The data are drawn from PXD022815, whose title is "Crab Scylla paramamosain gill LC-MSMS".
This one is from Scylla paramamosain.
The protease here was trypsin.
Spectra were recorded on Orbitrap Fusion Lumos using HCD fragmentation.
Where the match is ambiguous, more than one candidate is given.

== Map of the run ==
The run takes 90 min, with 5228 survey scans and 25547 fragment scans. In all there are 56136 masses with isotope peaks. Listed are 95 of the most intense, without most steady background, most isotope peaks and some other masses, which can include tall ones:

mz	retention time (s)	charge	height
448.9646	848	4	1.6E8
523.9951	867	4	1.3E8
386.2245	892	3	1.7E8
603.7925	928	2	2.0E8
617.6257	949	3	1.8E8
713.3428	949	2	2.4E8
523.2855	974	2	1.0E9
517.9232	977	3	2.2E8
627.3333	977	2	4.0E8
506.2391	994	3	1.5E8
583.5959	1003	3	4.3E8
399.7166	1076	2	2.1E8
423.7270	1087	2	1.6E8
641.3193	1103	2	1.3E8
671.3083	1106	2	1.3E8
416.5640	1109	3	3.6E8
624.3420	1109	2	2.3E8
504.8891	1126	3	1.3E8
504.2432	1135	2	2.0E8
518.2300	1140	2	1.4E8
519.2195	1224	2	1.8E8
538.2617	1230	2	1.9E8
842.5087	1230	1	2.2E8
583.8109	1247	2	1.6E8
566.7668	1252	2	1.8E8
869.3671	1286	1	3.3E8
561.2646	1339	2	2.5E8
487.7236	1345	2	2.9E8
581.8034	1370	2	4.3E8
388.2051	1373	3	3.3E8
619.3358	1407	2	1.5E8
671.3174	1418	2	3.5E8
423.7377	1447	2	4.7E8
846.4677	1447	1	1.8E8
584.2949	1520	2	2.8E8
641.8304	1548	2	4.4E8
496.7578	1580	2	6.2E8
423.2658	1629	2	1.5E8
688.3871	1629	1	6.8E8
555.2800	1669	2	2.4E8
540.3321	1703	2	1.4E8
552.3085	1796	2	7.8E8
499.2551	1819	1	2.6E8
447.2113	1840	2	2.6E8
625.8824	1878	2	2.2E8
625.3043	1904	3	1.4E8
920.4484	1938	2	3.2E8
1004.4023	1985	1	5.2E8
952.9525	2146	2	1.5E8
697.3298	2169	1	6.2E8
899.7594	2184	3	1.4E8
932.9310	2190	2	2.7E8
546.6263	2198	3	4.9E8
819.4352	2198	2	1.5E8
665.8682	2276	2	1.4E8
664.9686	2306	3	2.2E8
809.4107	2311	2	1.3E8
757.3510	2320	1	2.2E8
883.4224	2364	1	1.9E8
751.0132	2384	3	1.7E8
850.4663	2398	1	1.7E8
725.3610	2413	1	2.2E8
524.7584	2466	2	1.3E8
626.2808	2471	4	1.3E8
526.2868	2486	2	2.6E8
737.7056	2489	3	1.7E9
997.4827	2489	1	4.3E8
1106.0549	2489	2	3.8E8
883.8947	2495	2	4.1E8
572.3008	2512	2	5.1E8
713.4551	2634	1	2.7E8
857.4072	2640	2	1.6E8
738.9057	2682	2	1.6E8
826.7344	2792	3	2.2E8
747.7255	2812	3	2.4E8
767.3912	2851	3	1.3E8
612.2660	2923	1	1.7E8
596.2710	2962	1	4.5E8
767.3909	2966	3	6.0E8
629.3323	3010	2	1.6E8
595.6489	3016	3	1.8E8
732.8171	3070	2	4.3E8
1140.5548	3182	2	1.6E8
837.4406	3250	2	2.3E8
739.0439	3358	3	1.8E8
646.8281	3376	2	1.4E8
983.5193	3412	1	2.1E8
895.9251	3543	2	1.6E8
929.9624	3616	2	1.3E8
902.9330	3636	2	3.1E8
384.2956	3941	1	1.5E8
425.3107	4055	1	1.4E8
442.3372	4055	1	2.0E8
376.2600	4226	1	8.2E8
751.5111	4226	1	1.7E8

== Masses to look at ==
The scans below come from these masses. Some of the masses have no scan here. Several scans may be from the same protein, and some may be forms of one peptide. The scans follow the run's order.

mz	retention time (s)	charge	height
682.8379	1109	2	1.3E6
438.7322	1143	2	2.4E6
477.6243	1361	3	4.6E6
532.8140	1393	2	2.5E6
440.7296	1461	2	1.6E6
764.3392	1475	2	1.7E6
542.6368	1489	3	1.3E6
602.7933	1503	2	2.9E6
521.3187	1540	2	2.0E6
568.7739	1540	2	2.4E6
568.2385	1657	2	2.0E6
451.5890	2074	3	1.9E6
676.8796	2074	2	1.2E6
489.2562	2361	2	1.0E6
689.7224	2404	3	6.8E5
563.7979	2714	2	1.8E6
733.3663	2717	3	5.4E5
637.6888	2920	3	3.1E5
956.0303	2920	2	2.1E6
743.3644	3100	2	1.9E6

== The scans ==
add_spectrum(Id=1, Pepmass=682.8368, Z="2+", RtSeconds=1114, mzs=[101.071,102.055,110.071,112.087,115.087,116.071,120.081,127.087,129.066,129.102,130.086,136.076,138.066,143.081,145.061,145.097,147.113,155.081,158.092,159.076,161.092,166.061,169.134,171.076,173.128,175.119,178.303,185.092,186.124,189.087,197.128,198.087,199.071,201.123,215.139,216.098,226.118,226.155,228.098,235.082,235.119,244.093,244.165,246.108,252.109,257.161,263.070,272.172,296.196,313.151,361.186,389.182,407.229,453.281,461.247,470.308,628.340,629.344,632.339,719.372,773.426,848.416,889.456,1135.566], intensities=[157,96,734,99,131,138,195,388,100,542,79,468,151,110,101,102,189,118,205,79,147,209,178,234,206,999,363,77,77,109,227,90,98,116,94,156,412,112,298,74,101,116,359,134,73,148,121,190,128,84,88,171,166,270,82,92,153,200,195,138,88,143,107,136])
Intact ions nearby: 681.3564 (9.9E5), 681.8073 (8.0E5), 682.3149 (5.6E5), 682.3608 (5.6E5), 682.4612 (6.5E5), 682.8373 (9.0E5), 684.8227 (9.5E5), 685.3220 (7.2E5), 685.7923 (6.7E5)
Marked peaks:
147.113 y1
244.165 y2
407.229 y3
632.339 y5
719.372 y6
848.416 y7
189.087 b2
246.108 b3
129.102 y1-18
130.086 y1-17
226.155 y2-18
171.076 b2-18
228.098 b3-18
161.092 a2
198.087 internal SGA-18
216.098 internal SGA
313.151 internal SPQ
389.182 internal PQY
101.071 Q immonium
102.055 E immonium
136.076 Y immonium
Best match: TSGASIESPQYPK, 0.99
From: Uncharacterized protein (O3P69_007592, A0AAW0V0L1)

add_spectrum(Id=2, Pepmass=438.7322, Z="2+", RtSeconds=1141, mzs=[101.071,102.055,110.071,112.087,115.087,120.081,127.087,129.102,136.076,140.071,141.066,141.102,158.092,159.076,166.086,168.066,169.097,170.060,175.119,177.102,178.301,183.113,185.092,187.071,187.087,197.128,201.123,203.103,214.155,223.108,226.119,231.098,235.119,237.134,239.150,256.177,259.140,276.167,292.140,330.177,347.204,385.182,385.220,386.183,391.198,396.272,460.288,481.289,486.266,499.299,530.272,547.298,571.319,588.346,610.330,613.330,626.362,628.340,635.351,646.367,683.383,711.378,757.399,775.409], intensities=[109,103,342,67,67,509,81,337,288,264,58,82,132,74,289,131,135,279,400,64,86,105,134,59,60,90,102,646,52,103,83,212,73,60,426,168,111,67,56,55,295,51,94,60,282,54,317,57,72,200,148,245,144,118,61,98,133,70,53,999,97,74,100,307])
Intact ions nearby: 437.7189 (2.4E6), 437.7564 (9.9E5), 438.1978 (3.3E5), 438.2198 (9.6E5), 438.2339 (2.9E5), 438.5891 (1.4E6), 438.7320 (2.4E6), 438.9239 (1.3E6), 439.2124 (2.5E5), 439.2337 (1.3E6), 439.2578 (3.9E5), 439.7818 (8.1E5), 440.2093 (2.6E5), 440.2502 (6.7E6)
Marked peaks:
166.086 y1
223.108 y2
391.198 y4
547.298 y5
646.367 y6
775.409 y7
231.098 b2
486.266 b4
711.378 b7
530.272 y5-17
757.399 y7-18
203.103 a2
683.383 a7
226.119 internal PAG
385.220 internal EVR
102.055 E immonium
112.087 R-17 immonium
120.081 F immonium
Best match: TEVRPAGF, 0.99
From: Uncharacterized protein (O3P69_007592, A0AAW0V0L1)

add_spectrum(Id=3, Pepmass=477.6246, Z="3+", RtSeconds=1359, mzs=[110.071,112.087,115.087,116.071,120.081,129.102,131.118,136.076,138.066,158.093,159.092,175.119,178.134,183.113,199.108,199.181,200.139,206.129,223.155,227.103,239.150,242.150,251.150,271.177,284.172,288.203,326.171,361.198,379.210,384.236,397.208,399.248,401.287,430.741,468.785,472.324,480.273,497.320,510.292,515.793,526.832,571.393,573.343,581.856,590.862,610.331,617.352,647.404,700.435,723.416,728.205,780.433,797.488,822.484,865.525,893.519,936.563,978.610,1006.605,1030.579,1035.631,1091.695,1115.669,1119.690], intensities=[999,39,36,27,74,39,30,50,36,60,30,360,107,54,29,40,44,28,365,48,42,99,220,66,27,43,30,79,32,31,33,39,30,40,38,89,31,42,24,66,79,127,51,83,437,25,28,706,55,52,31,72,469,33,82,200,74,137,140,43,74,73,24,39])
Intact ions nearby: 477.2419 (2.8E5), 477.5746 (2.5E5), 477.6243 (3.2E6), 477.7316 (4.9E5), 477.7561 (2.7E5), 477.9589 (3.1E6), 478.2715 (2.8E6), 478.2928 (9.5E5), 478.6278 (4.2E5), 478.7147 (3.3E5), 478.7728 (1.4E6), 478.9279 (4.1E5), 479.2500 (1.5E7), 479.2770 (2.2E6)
Marked peaks:
175.119 y1
288.203 y2
401.287 y3
472.324 y4
571.393 y5
700.435 y6
797.488 y7
399.248 y7(2+)
526.832 y9(2+)
590.862 y10(2+)
647.404 y11(2+)
251.150 b2
379.210 b3
430.741 b7(2+)
480.273 b8(2+)
1030.579 b9
515.793 b9(2+)
158.093 y1-17
271.177 y2-17
936.563 y8-17
468.785 y8-17(2+)
1035.631 y9-17
581.856 y10-18(2+)
361.198 b3-18
617.352 b5-17
223.155 a2
199.108 internal PE-28
227.103 internal PE
242.150 internal LQ
326.171 internal PEV
384.236 internal QVR
397.208 internal PEVA
497.320 internal LQVR
510.292 internal PEVAL
110.071 H immonium
112.087 R-17 immonium
Best match: HLQVRPEVALIR, 0.99
From: Uncharacterized protein (O3P69_007592, A0AAW0V0L1)

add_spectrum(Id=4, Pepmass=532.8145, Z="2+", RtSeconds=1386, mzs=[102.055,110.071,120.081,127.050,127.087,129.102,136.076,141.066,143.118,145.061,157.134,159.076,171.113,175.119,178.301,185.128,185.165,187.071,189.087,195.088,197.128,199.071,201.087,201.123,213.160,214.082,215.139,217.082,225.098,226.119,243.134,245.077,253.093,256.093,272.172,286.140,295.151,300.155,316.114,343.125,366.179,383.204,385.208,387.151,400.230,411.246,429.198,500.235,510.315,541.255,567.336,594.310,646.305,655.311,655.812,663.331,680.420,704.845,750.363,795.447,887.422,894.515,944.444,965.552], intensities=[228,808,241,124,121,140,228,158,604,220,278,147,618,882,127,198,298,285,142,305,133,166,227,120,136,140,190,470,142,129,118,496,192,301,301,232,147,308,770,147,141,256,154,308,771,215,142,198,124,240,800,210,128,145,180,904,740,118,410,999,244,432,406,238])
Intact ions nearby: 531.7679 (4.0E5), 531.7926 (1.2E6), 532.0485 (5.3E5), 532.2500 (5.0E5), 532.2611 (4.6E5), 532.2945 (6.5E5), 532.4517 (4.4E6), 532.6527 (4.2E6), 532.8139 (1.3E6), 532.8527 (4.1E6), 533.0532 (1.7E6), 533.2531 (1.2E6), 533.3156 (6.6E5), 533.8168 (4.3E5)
Marked peaks:
175.119 y1
411.246 y3
510.315 y4
567.336 y5
680.420 y6
795.447 y7
894.515 y8
965.552 y9
171.113 b2
385.208 b4
295.151 y2-17
143.118 a2
286.140 internal AVD
110.071 H immonium
Best match: VAVDLGVVHR, 0.99
From: Uncharacterized protein (O3P69_007592, A0AAW0V0L1)

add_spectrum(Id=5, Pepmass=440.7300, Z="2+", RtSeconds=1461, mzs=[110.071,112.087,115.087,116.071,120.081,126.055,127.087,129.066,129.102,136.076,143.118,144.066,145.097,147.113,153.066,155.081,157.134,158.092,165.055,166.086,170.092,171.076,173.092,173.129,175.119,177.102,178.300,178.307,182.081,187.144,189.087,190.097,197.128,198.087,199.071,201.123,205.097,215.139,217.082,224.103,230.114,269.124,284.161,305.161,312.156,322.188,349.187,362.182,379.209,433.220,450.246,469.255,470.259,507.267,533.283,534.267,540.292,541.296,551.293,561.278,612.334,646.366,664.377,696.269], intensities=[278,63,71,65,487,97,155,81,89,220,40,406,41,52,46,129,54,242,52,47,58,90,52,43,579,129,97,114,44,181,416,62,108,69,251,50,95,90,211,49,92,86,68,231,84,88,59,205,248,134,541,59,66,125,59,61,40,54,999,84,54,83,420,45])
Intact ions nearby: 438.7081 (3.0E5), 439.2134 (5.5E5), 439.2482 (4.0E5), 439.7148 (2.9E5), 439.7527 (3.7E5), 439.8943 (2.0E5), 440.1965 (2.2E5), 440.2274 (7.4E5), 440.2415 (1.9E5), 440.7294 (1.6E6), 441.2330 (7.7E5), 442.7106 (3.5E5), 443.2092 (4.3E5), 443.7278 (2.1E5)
Marked peaks:
175.119 y1
322.188 y2
379.209 y3
450.246 y4
551.293 y5
664.377 y6
217.082 b2
158.092 y1-17
305.161 y2-17
362.182 y3-17
433.220 y4-17
533.283 y5-18
534.267 y5-17
646.366 y6-18
199.071 b2-18
312.156 b3-18
189.087 a2
129.066 internal AG
145.097 internal TA-28
155.081 internal TA-18
173.092 internal TA
177.102 internal GF-28
187.144 internal TL-28
197.128 internal TL-18
205.097 internal GF
215.139 internal TL
230.114 internal TAG
112.087 R-17 immonium
120.081 F immonium
Best match: DTLTAGFR, 0.99
From: Uncharacterized protein (O3P69_007592, A0AAW0V0L1)

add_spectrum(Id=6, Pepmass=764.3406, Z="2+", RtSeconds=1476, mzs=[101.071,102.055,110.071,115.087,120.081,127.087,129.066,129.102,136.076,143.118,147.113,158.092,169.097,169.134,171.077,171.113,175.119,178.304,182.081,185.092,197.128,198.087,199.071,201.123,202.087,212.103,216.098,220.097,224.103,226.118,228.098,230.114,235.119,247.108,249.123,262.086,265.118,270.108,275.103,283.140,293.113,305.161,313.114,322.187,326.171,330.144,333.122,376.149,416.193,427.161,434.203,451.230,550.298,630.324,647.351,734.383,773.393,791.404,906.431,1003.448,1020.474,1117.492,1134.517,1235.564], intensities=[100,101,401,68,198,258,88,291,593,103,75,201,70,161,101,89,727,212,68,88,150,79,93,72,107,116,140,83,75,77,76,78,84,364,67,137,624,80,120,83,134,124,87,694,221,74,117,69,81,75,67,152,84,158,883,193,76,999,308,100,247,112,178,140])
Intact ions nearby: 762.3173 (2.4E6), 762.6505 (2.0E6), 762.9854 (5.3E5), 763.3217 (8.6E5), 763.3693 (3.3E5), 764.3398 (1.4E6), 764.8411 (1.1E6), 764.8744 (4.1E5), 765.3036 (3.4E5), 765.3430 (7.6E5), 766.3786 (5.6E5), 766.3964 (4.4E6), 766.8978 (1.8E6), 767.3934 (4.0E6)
Marked peaks:
175.119 y1
322.187 y2
451.230 y3
550.298 y4
647.351 y5
734.383 y6
791.404 y7
906.431 y8
1020.474 y9
1134.517 y10
1235.564 y11
293.113 b2
158.092 y1-17
305.161 y2-17
434.203 y3-17
630.324 y5-17
773.393 y7-18
1003.448 y9-17
1117.492 y10-17
275.103 b2-18
376.149 b3-18
102.055 a1
265.118 a2
169.134 internal PV-28
185.092 internal SP
197.128 internal PV
198.087 internal TN-18
216.098 internal TN
326.171 internal PVE
120.081 F immonium
136.076 Y immonium
Best match: EYTNNDGSPVEFR, 0.99
From: Uncharacterized protein (O3P69_007592, A0AAW0V0L1)

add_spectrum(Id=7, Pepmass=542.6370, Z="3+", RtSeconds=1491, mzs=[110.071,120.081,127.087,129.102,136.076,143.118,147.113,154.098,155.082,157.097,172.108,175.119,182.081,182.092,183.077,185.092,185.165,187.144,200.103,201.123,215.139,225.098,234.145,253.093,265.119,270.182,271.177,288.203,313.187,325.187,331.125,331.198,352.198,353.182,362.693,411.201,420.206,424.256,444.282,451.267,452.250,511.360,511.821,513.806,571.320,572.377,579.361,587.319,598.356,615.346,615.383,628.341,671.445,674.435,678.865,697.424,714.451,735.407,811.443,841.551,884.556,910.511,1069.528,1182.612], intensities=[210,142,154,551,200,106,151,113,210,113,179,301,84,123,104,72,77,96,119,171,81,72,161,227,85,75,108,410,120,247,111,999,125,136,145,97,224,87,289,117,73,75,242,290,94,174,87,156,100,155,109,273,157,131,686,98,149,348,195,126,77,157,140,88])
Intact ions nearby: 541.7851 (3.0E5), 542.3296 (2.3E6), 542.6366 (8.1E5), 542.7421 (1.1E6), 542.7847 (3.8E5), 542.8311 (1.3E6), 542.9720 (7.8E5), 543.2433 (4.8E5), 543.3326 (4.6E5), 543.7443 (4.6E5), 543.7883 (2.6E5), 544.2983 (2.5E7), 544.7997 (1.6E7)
Marked peaks:
175.119 y1
288.203 y2
615.346 y5
513.806 y9(2+)
571.320 y10(2+)
628.341 y11(2+)
678.865 y12(2+)
735.407 y13(2+)
157.097 b2
270.182 b3
271.177 y2-17
811.443 y7-17
910.511 y8-17
129.102 a2
331.125 internal TND
Best match: GVITNDVVGRPTEIR, 0.99
From: Uncharacterized protein (O3P69_007592, A0AAW0V0L1)

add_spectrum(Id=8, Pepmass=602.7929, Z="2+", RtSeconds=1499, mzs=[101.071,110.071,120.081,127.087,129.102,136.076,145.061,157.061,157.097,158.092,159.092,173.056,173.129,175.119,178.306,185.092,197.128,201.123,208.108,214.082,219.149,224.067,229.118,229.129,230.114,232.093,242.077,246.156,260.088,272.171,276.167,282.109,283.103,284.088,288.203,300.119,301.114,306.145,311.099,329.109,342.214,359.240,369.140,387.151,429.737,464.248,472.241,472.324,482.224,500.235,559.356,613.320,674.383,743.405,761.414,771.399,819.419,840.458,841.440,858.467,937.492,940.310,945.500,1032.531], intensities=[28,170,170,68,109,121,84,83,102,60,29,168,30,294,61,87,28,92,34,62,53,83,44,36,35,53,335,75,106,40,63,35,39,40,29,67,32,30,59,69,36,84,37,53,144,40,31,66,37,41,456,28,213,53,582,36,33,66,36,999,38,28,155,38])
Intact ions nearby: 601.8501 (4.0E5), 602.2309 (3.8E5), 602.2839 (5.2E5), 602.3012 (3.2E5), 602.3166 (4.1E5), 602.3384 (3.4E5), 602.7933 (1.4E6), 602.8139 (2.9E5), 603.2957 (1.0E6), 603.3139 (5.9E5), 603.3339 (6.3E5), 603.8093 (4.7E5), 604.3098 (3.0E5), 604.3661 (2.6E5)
Marked peaks:
175.119 y1
246.156 y2
359.240 y3
472.324 y4
559.356 y5
674.383 y6
761.414 y7
858.467 y8
429.737 y8(2+)
945.500 y9
1032.531 y10
173.056 b2
260.088 b3
158.092 y1-17
229.129 y2-17
342.214 y3-17
743.405 y7-18
840.458 y8-18
841.440 y8-17
464.248 y9-18(2+)
242.077 b3-18
329.109 b4-18
145.061 a2
232.093 a3
157.097 internal SP-28
173.129 internal SL-28
185.092 internal SP
201.123 internal SL
282.109 internal PSD-18
300.119 internal PSD
387.151 internal SPSD
500.235 internal PSDSL
613.320 internal PSDSLL
Best match: DGSSPSDSLLAR, 0.99
From: Uncharacterized protein (O3P69_007592, A0AAW0V0L1)

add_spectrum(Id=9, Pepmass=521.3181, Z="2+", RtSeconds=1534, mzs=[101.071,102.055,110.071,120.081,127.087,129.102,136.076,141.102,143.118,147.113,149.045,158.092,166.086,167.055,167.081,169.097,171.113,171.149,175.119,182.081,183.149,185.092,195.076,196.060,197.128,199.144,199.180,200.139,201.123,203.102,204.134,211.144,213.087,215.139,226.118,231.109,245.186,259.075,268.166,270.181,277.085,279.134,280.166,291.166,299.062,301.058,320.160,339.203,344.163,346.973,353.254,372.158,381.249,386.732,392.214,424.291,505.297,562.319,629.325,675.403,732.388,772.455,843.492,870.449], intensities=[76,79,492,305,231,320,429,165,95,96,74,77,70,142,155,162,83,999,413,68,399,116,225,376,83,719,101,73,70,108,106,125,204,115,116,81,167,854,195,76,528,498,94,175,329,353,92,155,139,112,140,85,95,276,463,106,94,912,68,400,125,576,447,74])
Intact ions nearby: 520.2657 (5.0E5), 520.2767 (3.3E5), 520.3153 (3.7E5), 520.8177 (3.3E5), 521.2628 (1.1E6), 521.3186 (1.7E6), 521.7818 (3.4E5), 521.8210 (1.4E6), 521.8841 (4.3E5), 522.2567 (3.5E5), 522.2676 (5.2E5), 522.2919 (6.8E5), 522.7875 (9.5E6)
Marked peaks:
147.113 y1
204.134 y2
291.166 y3
392.214 y4
505.297 y5
562.319 y6
675.403 y7
772.455 y8
386.732 y8(2+)
843.492 y9
199.144 b2
270.181 b3
129.102 y1-18
171.149 a2
268.166 internal VAP
339.203 internal APIG
381.249 internal VAPI
Best match: VVAPIGITSGK, 0.99
From: Uncharacterized protein (O3P69_007592, A0AAW0V0L1)

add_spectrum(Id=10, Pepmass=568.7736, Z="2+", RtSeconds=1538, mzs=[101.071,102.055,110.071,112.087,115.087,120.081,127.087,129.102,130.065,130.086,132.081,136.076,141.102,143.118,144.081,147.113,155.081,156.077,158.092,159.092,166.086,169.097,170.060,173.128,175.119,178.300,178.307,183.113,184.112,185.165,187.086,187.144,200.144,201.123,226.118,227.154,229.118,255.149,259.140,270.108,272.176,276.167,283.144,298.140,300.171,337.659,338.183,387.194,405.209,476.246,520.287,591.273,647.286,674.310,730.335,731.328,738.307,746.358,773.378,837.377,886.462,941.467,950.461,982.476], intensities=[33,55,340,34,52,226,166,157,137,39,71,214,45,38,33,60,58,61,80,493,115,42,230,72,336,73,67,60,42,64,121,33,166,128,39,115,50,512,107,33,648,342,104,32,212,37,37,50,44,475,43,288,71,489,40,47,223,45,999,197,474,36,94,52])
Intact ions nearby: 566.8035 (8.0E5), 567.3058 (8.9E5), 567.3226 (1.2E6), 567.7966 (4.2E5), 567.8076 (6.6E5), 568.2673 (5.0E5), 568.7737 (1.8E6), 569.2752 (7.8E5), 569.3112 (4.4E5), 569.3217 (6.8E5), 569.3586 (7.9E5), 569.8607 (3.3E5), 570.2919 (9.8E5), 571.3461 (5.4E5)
Marked peaks:
175.119 y1
276.167 y2
405.209 y3
476.246 y4
591.273 y5
738.307 y6
837.377 y7
950.461 y8
300.171 b2
158.092 y1-17
259.140 y2-17
674.310 y6-64
773.378 y7-64
886.462 y8-64
272.176 a2
102.055 E immonium
112.087 R-17 immonium
159.092 W immonium
Best match: WLVM[Oxidation]DAETR, 0.99
From: Echinoderm microtubule-associated protein-like 2 (O3P69_016056, A0AAW0T9L8)

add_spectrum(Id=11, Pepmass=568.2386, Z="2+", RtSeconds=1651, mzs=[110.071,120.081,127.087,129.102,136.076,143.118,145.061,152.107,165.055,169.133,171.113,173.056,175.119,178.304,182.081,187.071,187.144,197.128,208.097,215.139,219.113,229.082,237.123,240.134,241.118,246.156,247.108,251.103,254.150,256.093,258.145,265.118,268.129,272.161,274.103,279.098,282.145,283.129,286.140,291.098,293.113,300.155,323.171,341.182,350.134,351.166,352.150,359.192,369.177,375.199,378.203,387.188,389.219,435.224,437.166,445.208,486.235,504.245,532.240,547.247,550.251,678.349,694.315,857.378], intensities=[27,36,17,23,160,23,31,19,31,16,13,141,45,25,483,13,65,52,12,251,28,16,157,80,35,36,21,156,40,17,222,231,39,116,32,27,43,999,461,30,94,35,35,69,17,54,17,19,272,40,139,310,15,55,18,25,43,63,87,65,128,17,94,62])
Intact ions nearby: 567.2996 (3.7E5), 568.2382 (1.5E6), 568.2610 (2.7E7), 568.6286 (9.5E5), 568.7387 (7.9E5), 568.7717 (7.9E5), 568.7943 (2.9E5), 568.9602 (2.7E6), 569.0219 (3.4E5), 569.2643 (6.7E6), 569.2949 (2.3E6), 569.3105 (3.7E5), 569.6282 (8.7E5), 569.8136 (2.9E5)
Marked peaks:
175.119 y1
246.156 y2
375.199 y3
547.247 y5
694.315 y6
857.378 y7
279.098 b2
265.118 y5-18(2+)
251.103 a2
120.081 F immonium
136.076 Y immonium
Best match: DYYFGDEAR, 0.99
From: Uncharacterized protein (O3P69_007592, A0AAW0V0L1)

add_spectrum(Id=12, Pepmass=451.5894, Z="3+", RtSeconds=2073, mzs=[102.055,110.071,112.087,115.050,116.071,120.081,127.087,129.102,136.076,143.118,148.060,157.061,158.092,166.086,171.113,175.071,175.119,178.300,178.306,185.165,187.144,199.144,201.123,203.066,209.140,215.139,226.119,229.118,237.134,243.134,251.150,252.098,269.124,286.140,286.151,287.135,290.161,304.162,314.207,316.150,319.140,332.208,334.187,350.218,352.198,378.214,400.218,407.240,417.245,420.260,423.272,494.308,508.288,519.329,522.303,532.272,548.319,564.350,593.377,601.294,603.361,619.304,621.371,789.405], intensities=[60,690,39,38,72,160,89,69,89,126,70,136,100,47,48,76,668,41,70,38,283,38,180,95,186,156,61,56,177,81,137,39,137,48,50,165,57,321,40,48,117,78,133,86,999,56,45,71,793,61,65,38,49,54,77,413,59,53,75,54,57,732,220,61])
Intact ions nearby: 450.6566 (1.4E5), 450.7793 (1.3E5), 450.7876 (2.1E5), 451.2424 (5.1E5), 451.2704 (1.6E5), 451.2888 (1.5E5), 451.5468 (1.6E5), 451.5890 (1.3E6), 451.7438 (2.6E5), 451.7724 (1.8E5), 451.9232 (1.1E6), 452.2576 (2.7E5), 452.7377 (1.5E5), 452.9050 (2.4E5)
Marked peaks:
175.119 y1
304.162 y2
417.245 y3
532.272 y4
619.304 y5
789.405 y7
215.139 b2
352.198 b3
564.350 b5
621.371 b6
158.092 y1-17
286.151 y2-18
287.135 y2-17
400.218 y3-17
601.294 y5-18
334.187 b3-18
603.361 b6-18
187.144 a2
593.377 a6
143.118 internal LG-28
171.113 internal LG
175.071 internal SD-28
201.123 internal IS
203.066 internal SD
209.140 internal HV-28
229.118 internal DI
237.134 internal HV
243.134 internal IE
251.150 internal LH
316.150 internal ISD
350.218 internal LHV
407.240 internal HVLG
102.055 E immonium
110.071 H immonium
112.087 R-17 immonium
Best match: TLHVLGISDIER, 0.99
From: Echinoderm microtubule-associated protein-like 2 (O3P69_016056, A0AAW0T9L8)

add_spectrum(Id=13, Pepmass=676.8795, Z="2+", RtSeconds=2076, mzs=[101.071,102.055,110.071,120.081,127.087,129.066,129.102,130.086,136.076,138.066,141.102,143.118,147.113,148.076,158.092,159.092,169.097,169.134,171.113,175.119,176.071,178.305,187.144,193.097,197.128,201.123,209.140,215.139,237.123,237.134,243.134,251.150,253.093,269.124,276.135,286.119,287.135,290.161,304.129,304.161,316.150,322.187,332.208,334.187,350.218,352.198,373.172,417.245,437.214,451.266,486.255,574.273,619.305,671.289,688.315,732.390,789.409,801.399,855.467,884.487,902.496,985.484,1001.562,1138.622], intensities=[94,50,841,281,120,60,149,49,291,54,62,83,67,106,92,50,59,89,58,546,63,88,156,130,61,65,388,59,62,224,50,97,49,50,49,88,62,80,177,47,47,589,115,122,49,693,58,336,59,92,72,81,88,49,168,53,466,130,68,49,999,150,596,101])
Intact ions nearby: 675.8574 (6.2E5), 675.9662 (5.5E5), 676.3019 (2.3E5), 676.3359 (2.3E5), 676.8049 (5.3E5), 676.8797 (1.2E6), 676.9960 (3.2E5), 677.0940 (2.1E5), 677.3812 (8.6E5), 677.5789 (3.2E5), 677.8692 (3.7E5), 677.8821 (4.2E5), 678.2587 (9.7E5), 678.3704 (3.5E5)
The same neutral mass as scan 12, in a different charge state and at about the same time. The peaks in common include that scan's b2, b3, y1, y2, y3, y5 and y7.
Marked peaks:
175.119 y1
304.161 y2
417.245 y3
619.305 y5
732.390 y6
789.409 y7
902.496 y8
1001.562 y9
1138.622 y10
215.139 b2
352.198 b3
451.266 b4
158.092 y1-17
287.135 y2-17
884.487 y8-18
197.128 b2-18
334.187 b3-18
187.144 a2
143.118 internal LG-28
171.113 internal LG
201.123 internal IS
209.140 internal HV-28
237.134 internal HV
243.134 internal IE
251.150 internal LH
316.150 internal ISD
350.218 internal LHV
373.172 internal GISD
102.055 E immonium
110.071 H immonium
Best match: TLHVLGISDIER, 0.99
From: Echinoderm microtubule-associated protein-like 2 (O3P69_016056, A0AAW0T9L8)

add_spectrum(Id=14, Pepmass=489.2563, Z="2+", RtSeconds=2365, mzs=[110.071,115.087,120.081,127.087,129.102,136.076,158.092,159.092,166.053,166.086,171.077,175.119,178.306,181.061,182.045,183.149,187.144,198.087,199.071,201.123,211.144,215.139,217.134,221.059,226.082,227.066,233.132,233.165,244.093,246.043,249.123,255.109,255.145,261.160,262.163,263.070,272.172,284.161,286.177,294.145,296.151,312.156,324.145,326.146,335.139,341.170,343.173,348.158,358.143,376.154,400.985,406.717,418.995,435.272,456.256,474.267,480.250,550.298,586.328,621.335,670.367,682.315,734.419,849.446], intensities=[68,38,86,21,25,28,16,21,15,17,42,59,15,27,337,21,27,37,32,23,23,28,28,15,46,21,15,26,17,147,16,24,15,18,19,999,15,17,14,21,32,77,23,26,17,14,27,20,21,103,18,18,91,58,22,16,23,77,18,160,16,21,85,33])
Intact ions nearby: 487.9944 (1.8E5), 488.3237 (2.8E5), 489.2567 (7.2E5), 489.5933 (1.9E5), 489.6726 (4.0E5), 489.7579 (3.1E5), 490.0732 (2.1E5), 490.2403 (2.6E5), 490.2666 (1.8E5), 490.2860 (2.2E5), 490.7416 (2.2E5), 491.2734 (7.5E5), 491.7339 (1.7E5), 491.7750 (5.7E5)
Marked peaks:
166.086 y1
435.272 y3
550.298 y4
621.335 y5
734.419 y6
849.446 y7
244.093 b2
406.717 b7(2+)
261.160 y2-18
226.082 b2-18
227.066 b2-17
682.315 b6-17
341.170 b6-18(2+)
480.250 precursor-18(2+)
120.081 F immonium
Best match: QDLADRLF, 0.99
From: Uncharacterized protein (O3P69_007592, A0AAW0V0L1)

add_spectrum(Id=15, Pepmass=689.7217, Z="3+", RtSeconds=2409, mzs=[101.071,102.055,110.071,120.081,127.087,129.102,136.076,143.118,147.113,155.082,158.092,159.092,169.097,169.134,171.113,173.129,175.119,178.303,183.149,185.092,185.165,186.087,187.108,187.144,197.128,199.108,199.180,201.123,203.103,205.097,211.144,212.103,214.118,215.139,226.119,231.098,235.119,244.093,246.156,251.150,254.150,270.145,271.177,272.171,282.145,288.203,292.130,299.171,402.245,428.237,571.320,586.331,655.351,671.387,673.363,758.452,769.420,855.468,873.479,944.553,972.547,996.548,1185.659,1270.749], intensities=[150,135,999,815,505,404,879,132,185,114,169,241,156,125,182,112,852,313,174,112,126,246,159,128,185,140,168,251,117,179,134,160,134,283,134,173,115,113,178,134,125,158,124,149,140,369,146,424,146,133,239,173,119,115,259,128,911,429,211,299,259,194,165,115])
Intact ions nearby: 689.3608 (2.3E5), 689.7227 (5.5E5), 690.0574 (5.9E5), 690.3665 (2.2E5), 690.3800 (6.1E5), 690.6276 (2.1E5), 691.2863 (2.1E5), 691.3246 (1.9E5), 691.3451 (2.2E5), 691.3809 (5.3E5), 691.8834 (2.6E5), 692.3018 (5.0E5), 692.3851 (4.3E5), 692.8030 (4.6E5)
Marked peaks:
175.119 y1
246.156 y2
571.320 y5
769.420 y7
996.548 y9
586.331 b6
673.363 b7
873.479 b9
972.547 b10
1185.659 b12
158.092 y1-17
127.087 b2-17(2+)
655.351 b7-18
855.468 b9-18
428.237 b9-18(2+)
944.553 a10
102.055 E immonium
Best match: RITSGASLSVVNLPTPVEAR, 0.99
From: Uncharacterized protein (O3P69_007592, A0AAW0V0L1)

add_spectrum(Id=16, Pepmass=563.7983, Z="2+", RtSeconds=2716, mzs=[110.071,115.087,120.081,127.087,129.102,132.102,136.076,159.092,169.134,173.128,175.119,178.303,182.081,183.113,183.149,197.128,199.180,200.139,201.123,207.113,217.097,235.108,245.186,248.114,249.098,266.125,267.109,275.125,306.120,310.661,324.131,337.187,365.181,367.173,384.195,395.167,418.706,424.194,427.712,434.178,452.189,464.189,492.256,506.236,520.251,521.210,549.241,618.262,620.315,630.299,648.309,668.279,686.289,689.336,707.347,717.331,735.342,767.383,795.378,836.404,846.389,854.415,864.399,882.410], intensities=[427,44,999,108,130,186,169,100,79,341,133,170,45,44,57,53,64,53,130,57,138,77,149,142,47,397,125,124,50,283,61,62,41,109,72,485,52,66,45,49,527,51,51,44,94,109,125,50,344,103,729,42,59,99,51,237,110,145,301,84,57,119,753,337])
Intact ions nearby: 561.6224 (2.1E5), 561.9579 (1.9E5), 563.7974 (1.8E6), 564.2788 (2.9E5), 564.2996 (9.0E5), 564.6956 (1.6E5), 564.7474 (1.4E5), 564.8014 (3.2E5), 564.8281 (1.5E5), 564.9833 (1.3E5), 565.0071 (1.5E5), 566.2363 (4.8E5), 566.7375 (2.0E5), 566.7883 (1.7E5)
Marked peaks:
132.102 y1
245.186 y2
266.125 b3
395.167 b4
452.189 b5
549.241 b6
275.125 b6(2+)
648.309 b7
795.378 b8
882.410 b9
248.114 b3-18
434.178 b5-18
630.299 b7-18
864.399 b9-18
367.173 a4
424.194 a5
620.315 a7
767.383 a8
854.415 a9
169.134 internal PV-28
173.128 internal SI-28
183.113 internal SI-18
197.128 internal PV
201.123 internal SI
207.113 internal FS-28
217.097 internal FS-18
235.108 internal FS
249.098 internal HE-18
267.109 internal HE
306.120 internal HEG-18
324.131 internal HEG
110.071 H immonium
120.081 F immonium
Best match: GAHEGPVFSIL, 0.99
From: Echinoderm microtubule-associated protein-like 2 (O3P69_016056, A0AAW0T9L8)

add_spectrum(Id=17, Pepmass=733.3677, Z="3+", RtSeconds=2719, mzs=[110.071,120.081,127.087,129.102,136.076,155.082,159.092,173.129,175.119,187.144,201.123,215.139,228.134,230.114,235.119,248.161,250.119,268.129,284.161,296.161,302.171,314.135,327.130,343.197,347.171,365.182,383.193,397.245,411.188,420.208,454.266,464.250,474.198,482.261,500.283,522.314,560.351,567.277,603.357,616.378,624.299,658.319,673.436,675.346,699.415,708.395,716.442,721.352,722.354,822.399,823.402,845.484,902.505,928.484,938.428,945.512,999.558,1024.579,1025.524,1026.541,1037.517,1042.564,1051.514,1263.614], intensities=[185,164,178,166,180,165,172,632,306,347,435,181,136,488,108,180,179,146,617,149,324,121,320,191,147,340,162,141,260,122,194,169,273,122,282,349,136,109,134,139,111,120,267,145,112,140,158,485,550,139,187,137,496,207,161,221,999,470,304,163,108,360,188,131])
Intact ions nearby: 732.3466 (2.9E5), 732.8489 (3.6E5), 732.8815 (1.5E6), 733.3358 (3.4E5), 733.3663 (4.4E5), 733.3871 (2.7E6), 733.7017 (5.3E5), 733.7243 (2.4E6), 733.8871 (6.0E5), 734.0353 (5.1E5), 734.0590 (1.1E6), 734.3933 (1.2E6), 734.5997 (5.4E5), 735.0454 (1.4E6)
Marked peaks:
175.119 y1
522.314 y4
708.395 y5
1037.517 y8
1263.614 y10
228.134 b2
110.071 H immonium
159.092 W immonium
Best match: LNPPTDPLSPEAEEWPHIR, 0.90
From: Echinoderm microtubule-associated protein-like 2 (O3P69_016056, A0AAW0T9L8)

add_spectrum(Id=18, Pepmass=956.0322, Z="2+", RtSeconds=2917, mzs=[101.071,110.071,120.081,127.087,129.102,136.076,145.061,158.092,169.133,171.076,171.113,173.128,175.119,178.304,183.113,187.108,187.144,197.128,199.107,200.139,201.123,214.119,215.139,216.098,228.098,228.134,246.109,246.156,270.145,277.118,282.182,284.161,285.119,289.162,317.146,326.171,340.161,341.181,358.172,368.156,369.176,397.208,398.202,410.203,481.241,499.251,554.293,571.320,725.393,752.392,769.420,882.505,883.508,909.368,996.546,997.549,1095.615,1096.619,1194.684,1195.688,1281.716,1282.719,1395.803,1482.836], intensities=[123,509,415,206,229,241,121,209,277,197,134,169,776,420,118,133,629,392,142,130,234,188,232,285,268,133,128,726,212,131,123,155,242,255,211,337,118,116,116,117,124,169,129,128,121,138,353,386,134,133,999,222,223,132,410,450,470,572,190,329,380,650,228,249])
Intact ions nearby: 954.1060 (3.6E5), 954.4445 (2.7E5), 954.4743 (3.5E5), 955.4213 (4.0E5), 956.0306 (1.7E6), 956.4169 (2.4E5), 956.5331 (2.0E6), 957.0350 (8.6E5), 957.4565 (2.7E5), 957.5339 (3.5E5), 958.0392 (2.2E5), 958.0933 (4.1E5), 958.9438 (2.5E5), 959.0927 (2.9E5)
Relative to scan 15, the neutral mass is about 156.09 Da lighter. Recurring here: scan 15's y1, y2, y5, y7 and y9.
Marked peaks:
175.119 y1
246.156 y2
571.320 y5
769.420 y7
882.505 y8
996.546 y9
1095.615 y10
1194.684 y11
1281.716 y12
215.139 b2
158.092 y1-17
358.172 y3-17
554.293 y5-17
752.392 y7-17
197.128 b2-18
284.161 b3-18
341.181 b4-18
499.251 b6-18
187.144 a2
145.061 internal SG
171.113 internal PT-28
173.128 internal SL-28
183.113 internal SL-18
187.108 internal SV
199.107 internal PT
200.139 internal NL-28
201.123 internal SL
214.119 internal VN
216.098 internal SGA
228.098 internal TSG-18
228.134 internal NL
246.109 internal TSG
317.146 internal TSGA
326.171 internal PVE
397.208 internal PVEA
883.508 y8 M+1
997.549 y9 M+1
1096.619 y10 M+1
Best match: ITSGASLSVVNLPTPVEAR, 0.99
From: Uncharacterized protein (O3P69_007592, A0AAW0V0L1)

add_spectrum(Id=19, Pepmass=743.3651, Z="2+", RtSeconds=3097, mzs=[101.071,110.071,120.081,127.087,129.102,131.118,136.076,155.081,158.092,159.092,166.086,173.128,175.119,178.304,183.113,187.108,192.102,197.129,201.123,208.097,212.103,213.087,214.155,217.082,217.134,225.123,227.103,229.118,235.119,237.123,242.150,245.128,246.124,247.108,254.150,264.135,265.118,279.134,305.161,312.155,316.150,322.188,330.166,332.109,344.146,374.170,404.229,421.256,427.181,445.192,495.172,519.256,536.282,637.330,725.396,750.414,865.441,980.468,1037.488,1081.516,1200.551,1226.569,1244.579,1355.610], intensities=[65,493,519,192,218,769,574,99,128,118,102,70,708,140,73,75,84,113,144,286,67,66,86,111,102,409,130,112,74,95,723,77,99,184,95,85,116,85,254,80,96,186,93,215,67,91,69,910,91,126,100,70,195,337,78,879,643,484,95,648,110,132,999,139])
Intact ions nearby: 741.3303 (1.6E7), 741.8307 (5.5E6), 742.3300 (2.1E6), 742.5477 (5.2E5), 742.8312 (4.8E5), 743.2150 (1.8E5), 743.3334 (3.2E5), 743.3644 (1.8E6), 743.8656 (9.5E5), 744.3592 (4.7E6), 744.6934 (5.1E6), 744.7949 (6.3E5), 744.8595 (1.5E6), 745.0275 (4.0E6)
Marked peaks:
175.119 y1
322.188 y2
421.256 y3
536.282 y4
637.330 y5
750.414 y6
865.441 y7
980.468 y8
1081.516 y9
1244.579 y10
242.150 b2
158.092 y1-17
305.161 y2-17
404.229 y3-17
519.256 y4-17
1226.569 y10-18
1355.610 y11-17
225.123 b2-17
214.155 a2
201.123 internal DL-28
217.082 internal TD
229.118 internal DL
237.123 internal YT-28
247.108 internal YT-18
265.118 internal YT
312.155 internal DLT-18
316.150 internal TDV
330.166 internal DLT
332.109 internal TDD
344.146 internal DDL
445.192 internal TDDL
495.172 internal YTDD
101.071 Q immonium
120.081 F immonium
136.076 Y immonium
Best match: LQYTDDLTDVFR, 0.99
From: Uncharacterized protein (O3P69_007592, A0AAW0V0L1)

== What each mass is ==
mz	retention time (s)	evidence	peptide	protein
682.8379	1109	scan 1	TSGASIESPQYPK	Uncharacterized protein (A0AAW0V0L1)
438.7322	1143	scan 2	TEVRPAGF	Uncharacterized protein (A0AAW0V0L1)
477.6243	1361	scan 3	HLQVRPEVALIR	Uncharacterized protein (A0AAW0V0L1)
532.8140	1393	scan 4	VAVDLGVVHR	Uncharacterized protein (A0AAW0V0L1)
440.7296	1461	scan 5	DTLTAGFR	Uncharacterized protein (A0AAW0V0L1)
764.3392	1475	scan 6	EYTNNDGSPVEFR	Uncharacterized protein (A0AAW0V0L1)
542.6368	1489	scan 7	GVITNDVVGRPTEIR	Uncharacterized protein (A0AAW0V0L1)
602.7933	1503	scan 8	DGSSPSDSLLAR	Uncharacterized protein (A0AAW0V0L1)
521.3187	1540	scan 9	VVAPIGITSGK	Uncharacterized protein (A0AAW0V0L1)
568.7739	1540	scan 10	WLVM[Oxidation]DAETR	Echinoderm microtubule-associated protein-like 2 (A0AAW0T9L8)
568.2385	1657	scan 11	DYYFGDEAR	Uncharacterized protein (A0AAW0V0L1)
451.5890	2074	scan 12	TLHVLGISDIER	Echinoderm microtubule-associated protein-like 2 (A0AAW0T9L8)
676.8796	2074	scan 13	TLHVLGISDIER	Echinoderm microtubule-associated protein-like 2 (A0AAW0T9L8)
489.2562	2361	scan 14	QDLADRLF	Uncharacterized protein (A0AAW0V0L1)
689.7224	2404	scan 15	RITSGASLSVVNLPTPVEAR	Uncharacterized protein (A0AAW0V0L1)
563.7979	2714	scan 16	GAHEGPVFSIL	Echinoderm microtubule-associated protein-like 2 (A0AAW0T9L8)
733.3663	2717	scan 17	LNPPTDPLSPEAEEWPHIR	Echinoderm microtubule-associated protein-like 2 (A0AAW0T9L8)
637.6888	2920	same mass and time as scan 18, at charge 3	ITSGASLSVVNLPTPVEAR	Uncharacterized protein (A0AAW0V0L1)
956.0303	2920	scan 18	ITSGASLSVVNLPTPVEAR	Uncharacterized protein (A0AAW0V0L1)
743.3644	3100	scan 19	LQYTDDLTDVFR	Uncharacterized protein (A0AAW0V0L1)

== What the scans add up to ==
- Scans 1, 2, 3, 4, 5, 6, 7, 8, 9, 11, 14, 15, 18 and 19: 14 peptides of Uncharacterized protein (O3P69_007592, A0AAW0V0L1). These scans cover residues 209-221, 279-286, 379-390, 747-755, 908-951, 1149-1156, 1296-1306, 1344-1353, 1361-1375, 1504-1511 and 1591-1602 of its 1654 residues.
- Scans 10, 12, 13, 16 and 17: 4 peptides of Echinoderm microtubule-associated protein-like 2 (O3P69_016056, A0AAW0T9L8). These scans cover residues 398-416, 425-436, 570-580 and 721-729 of its 938 residues.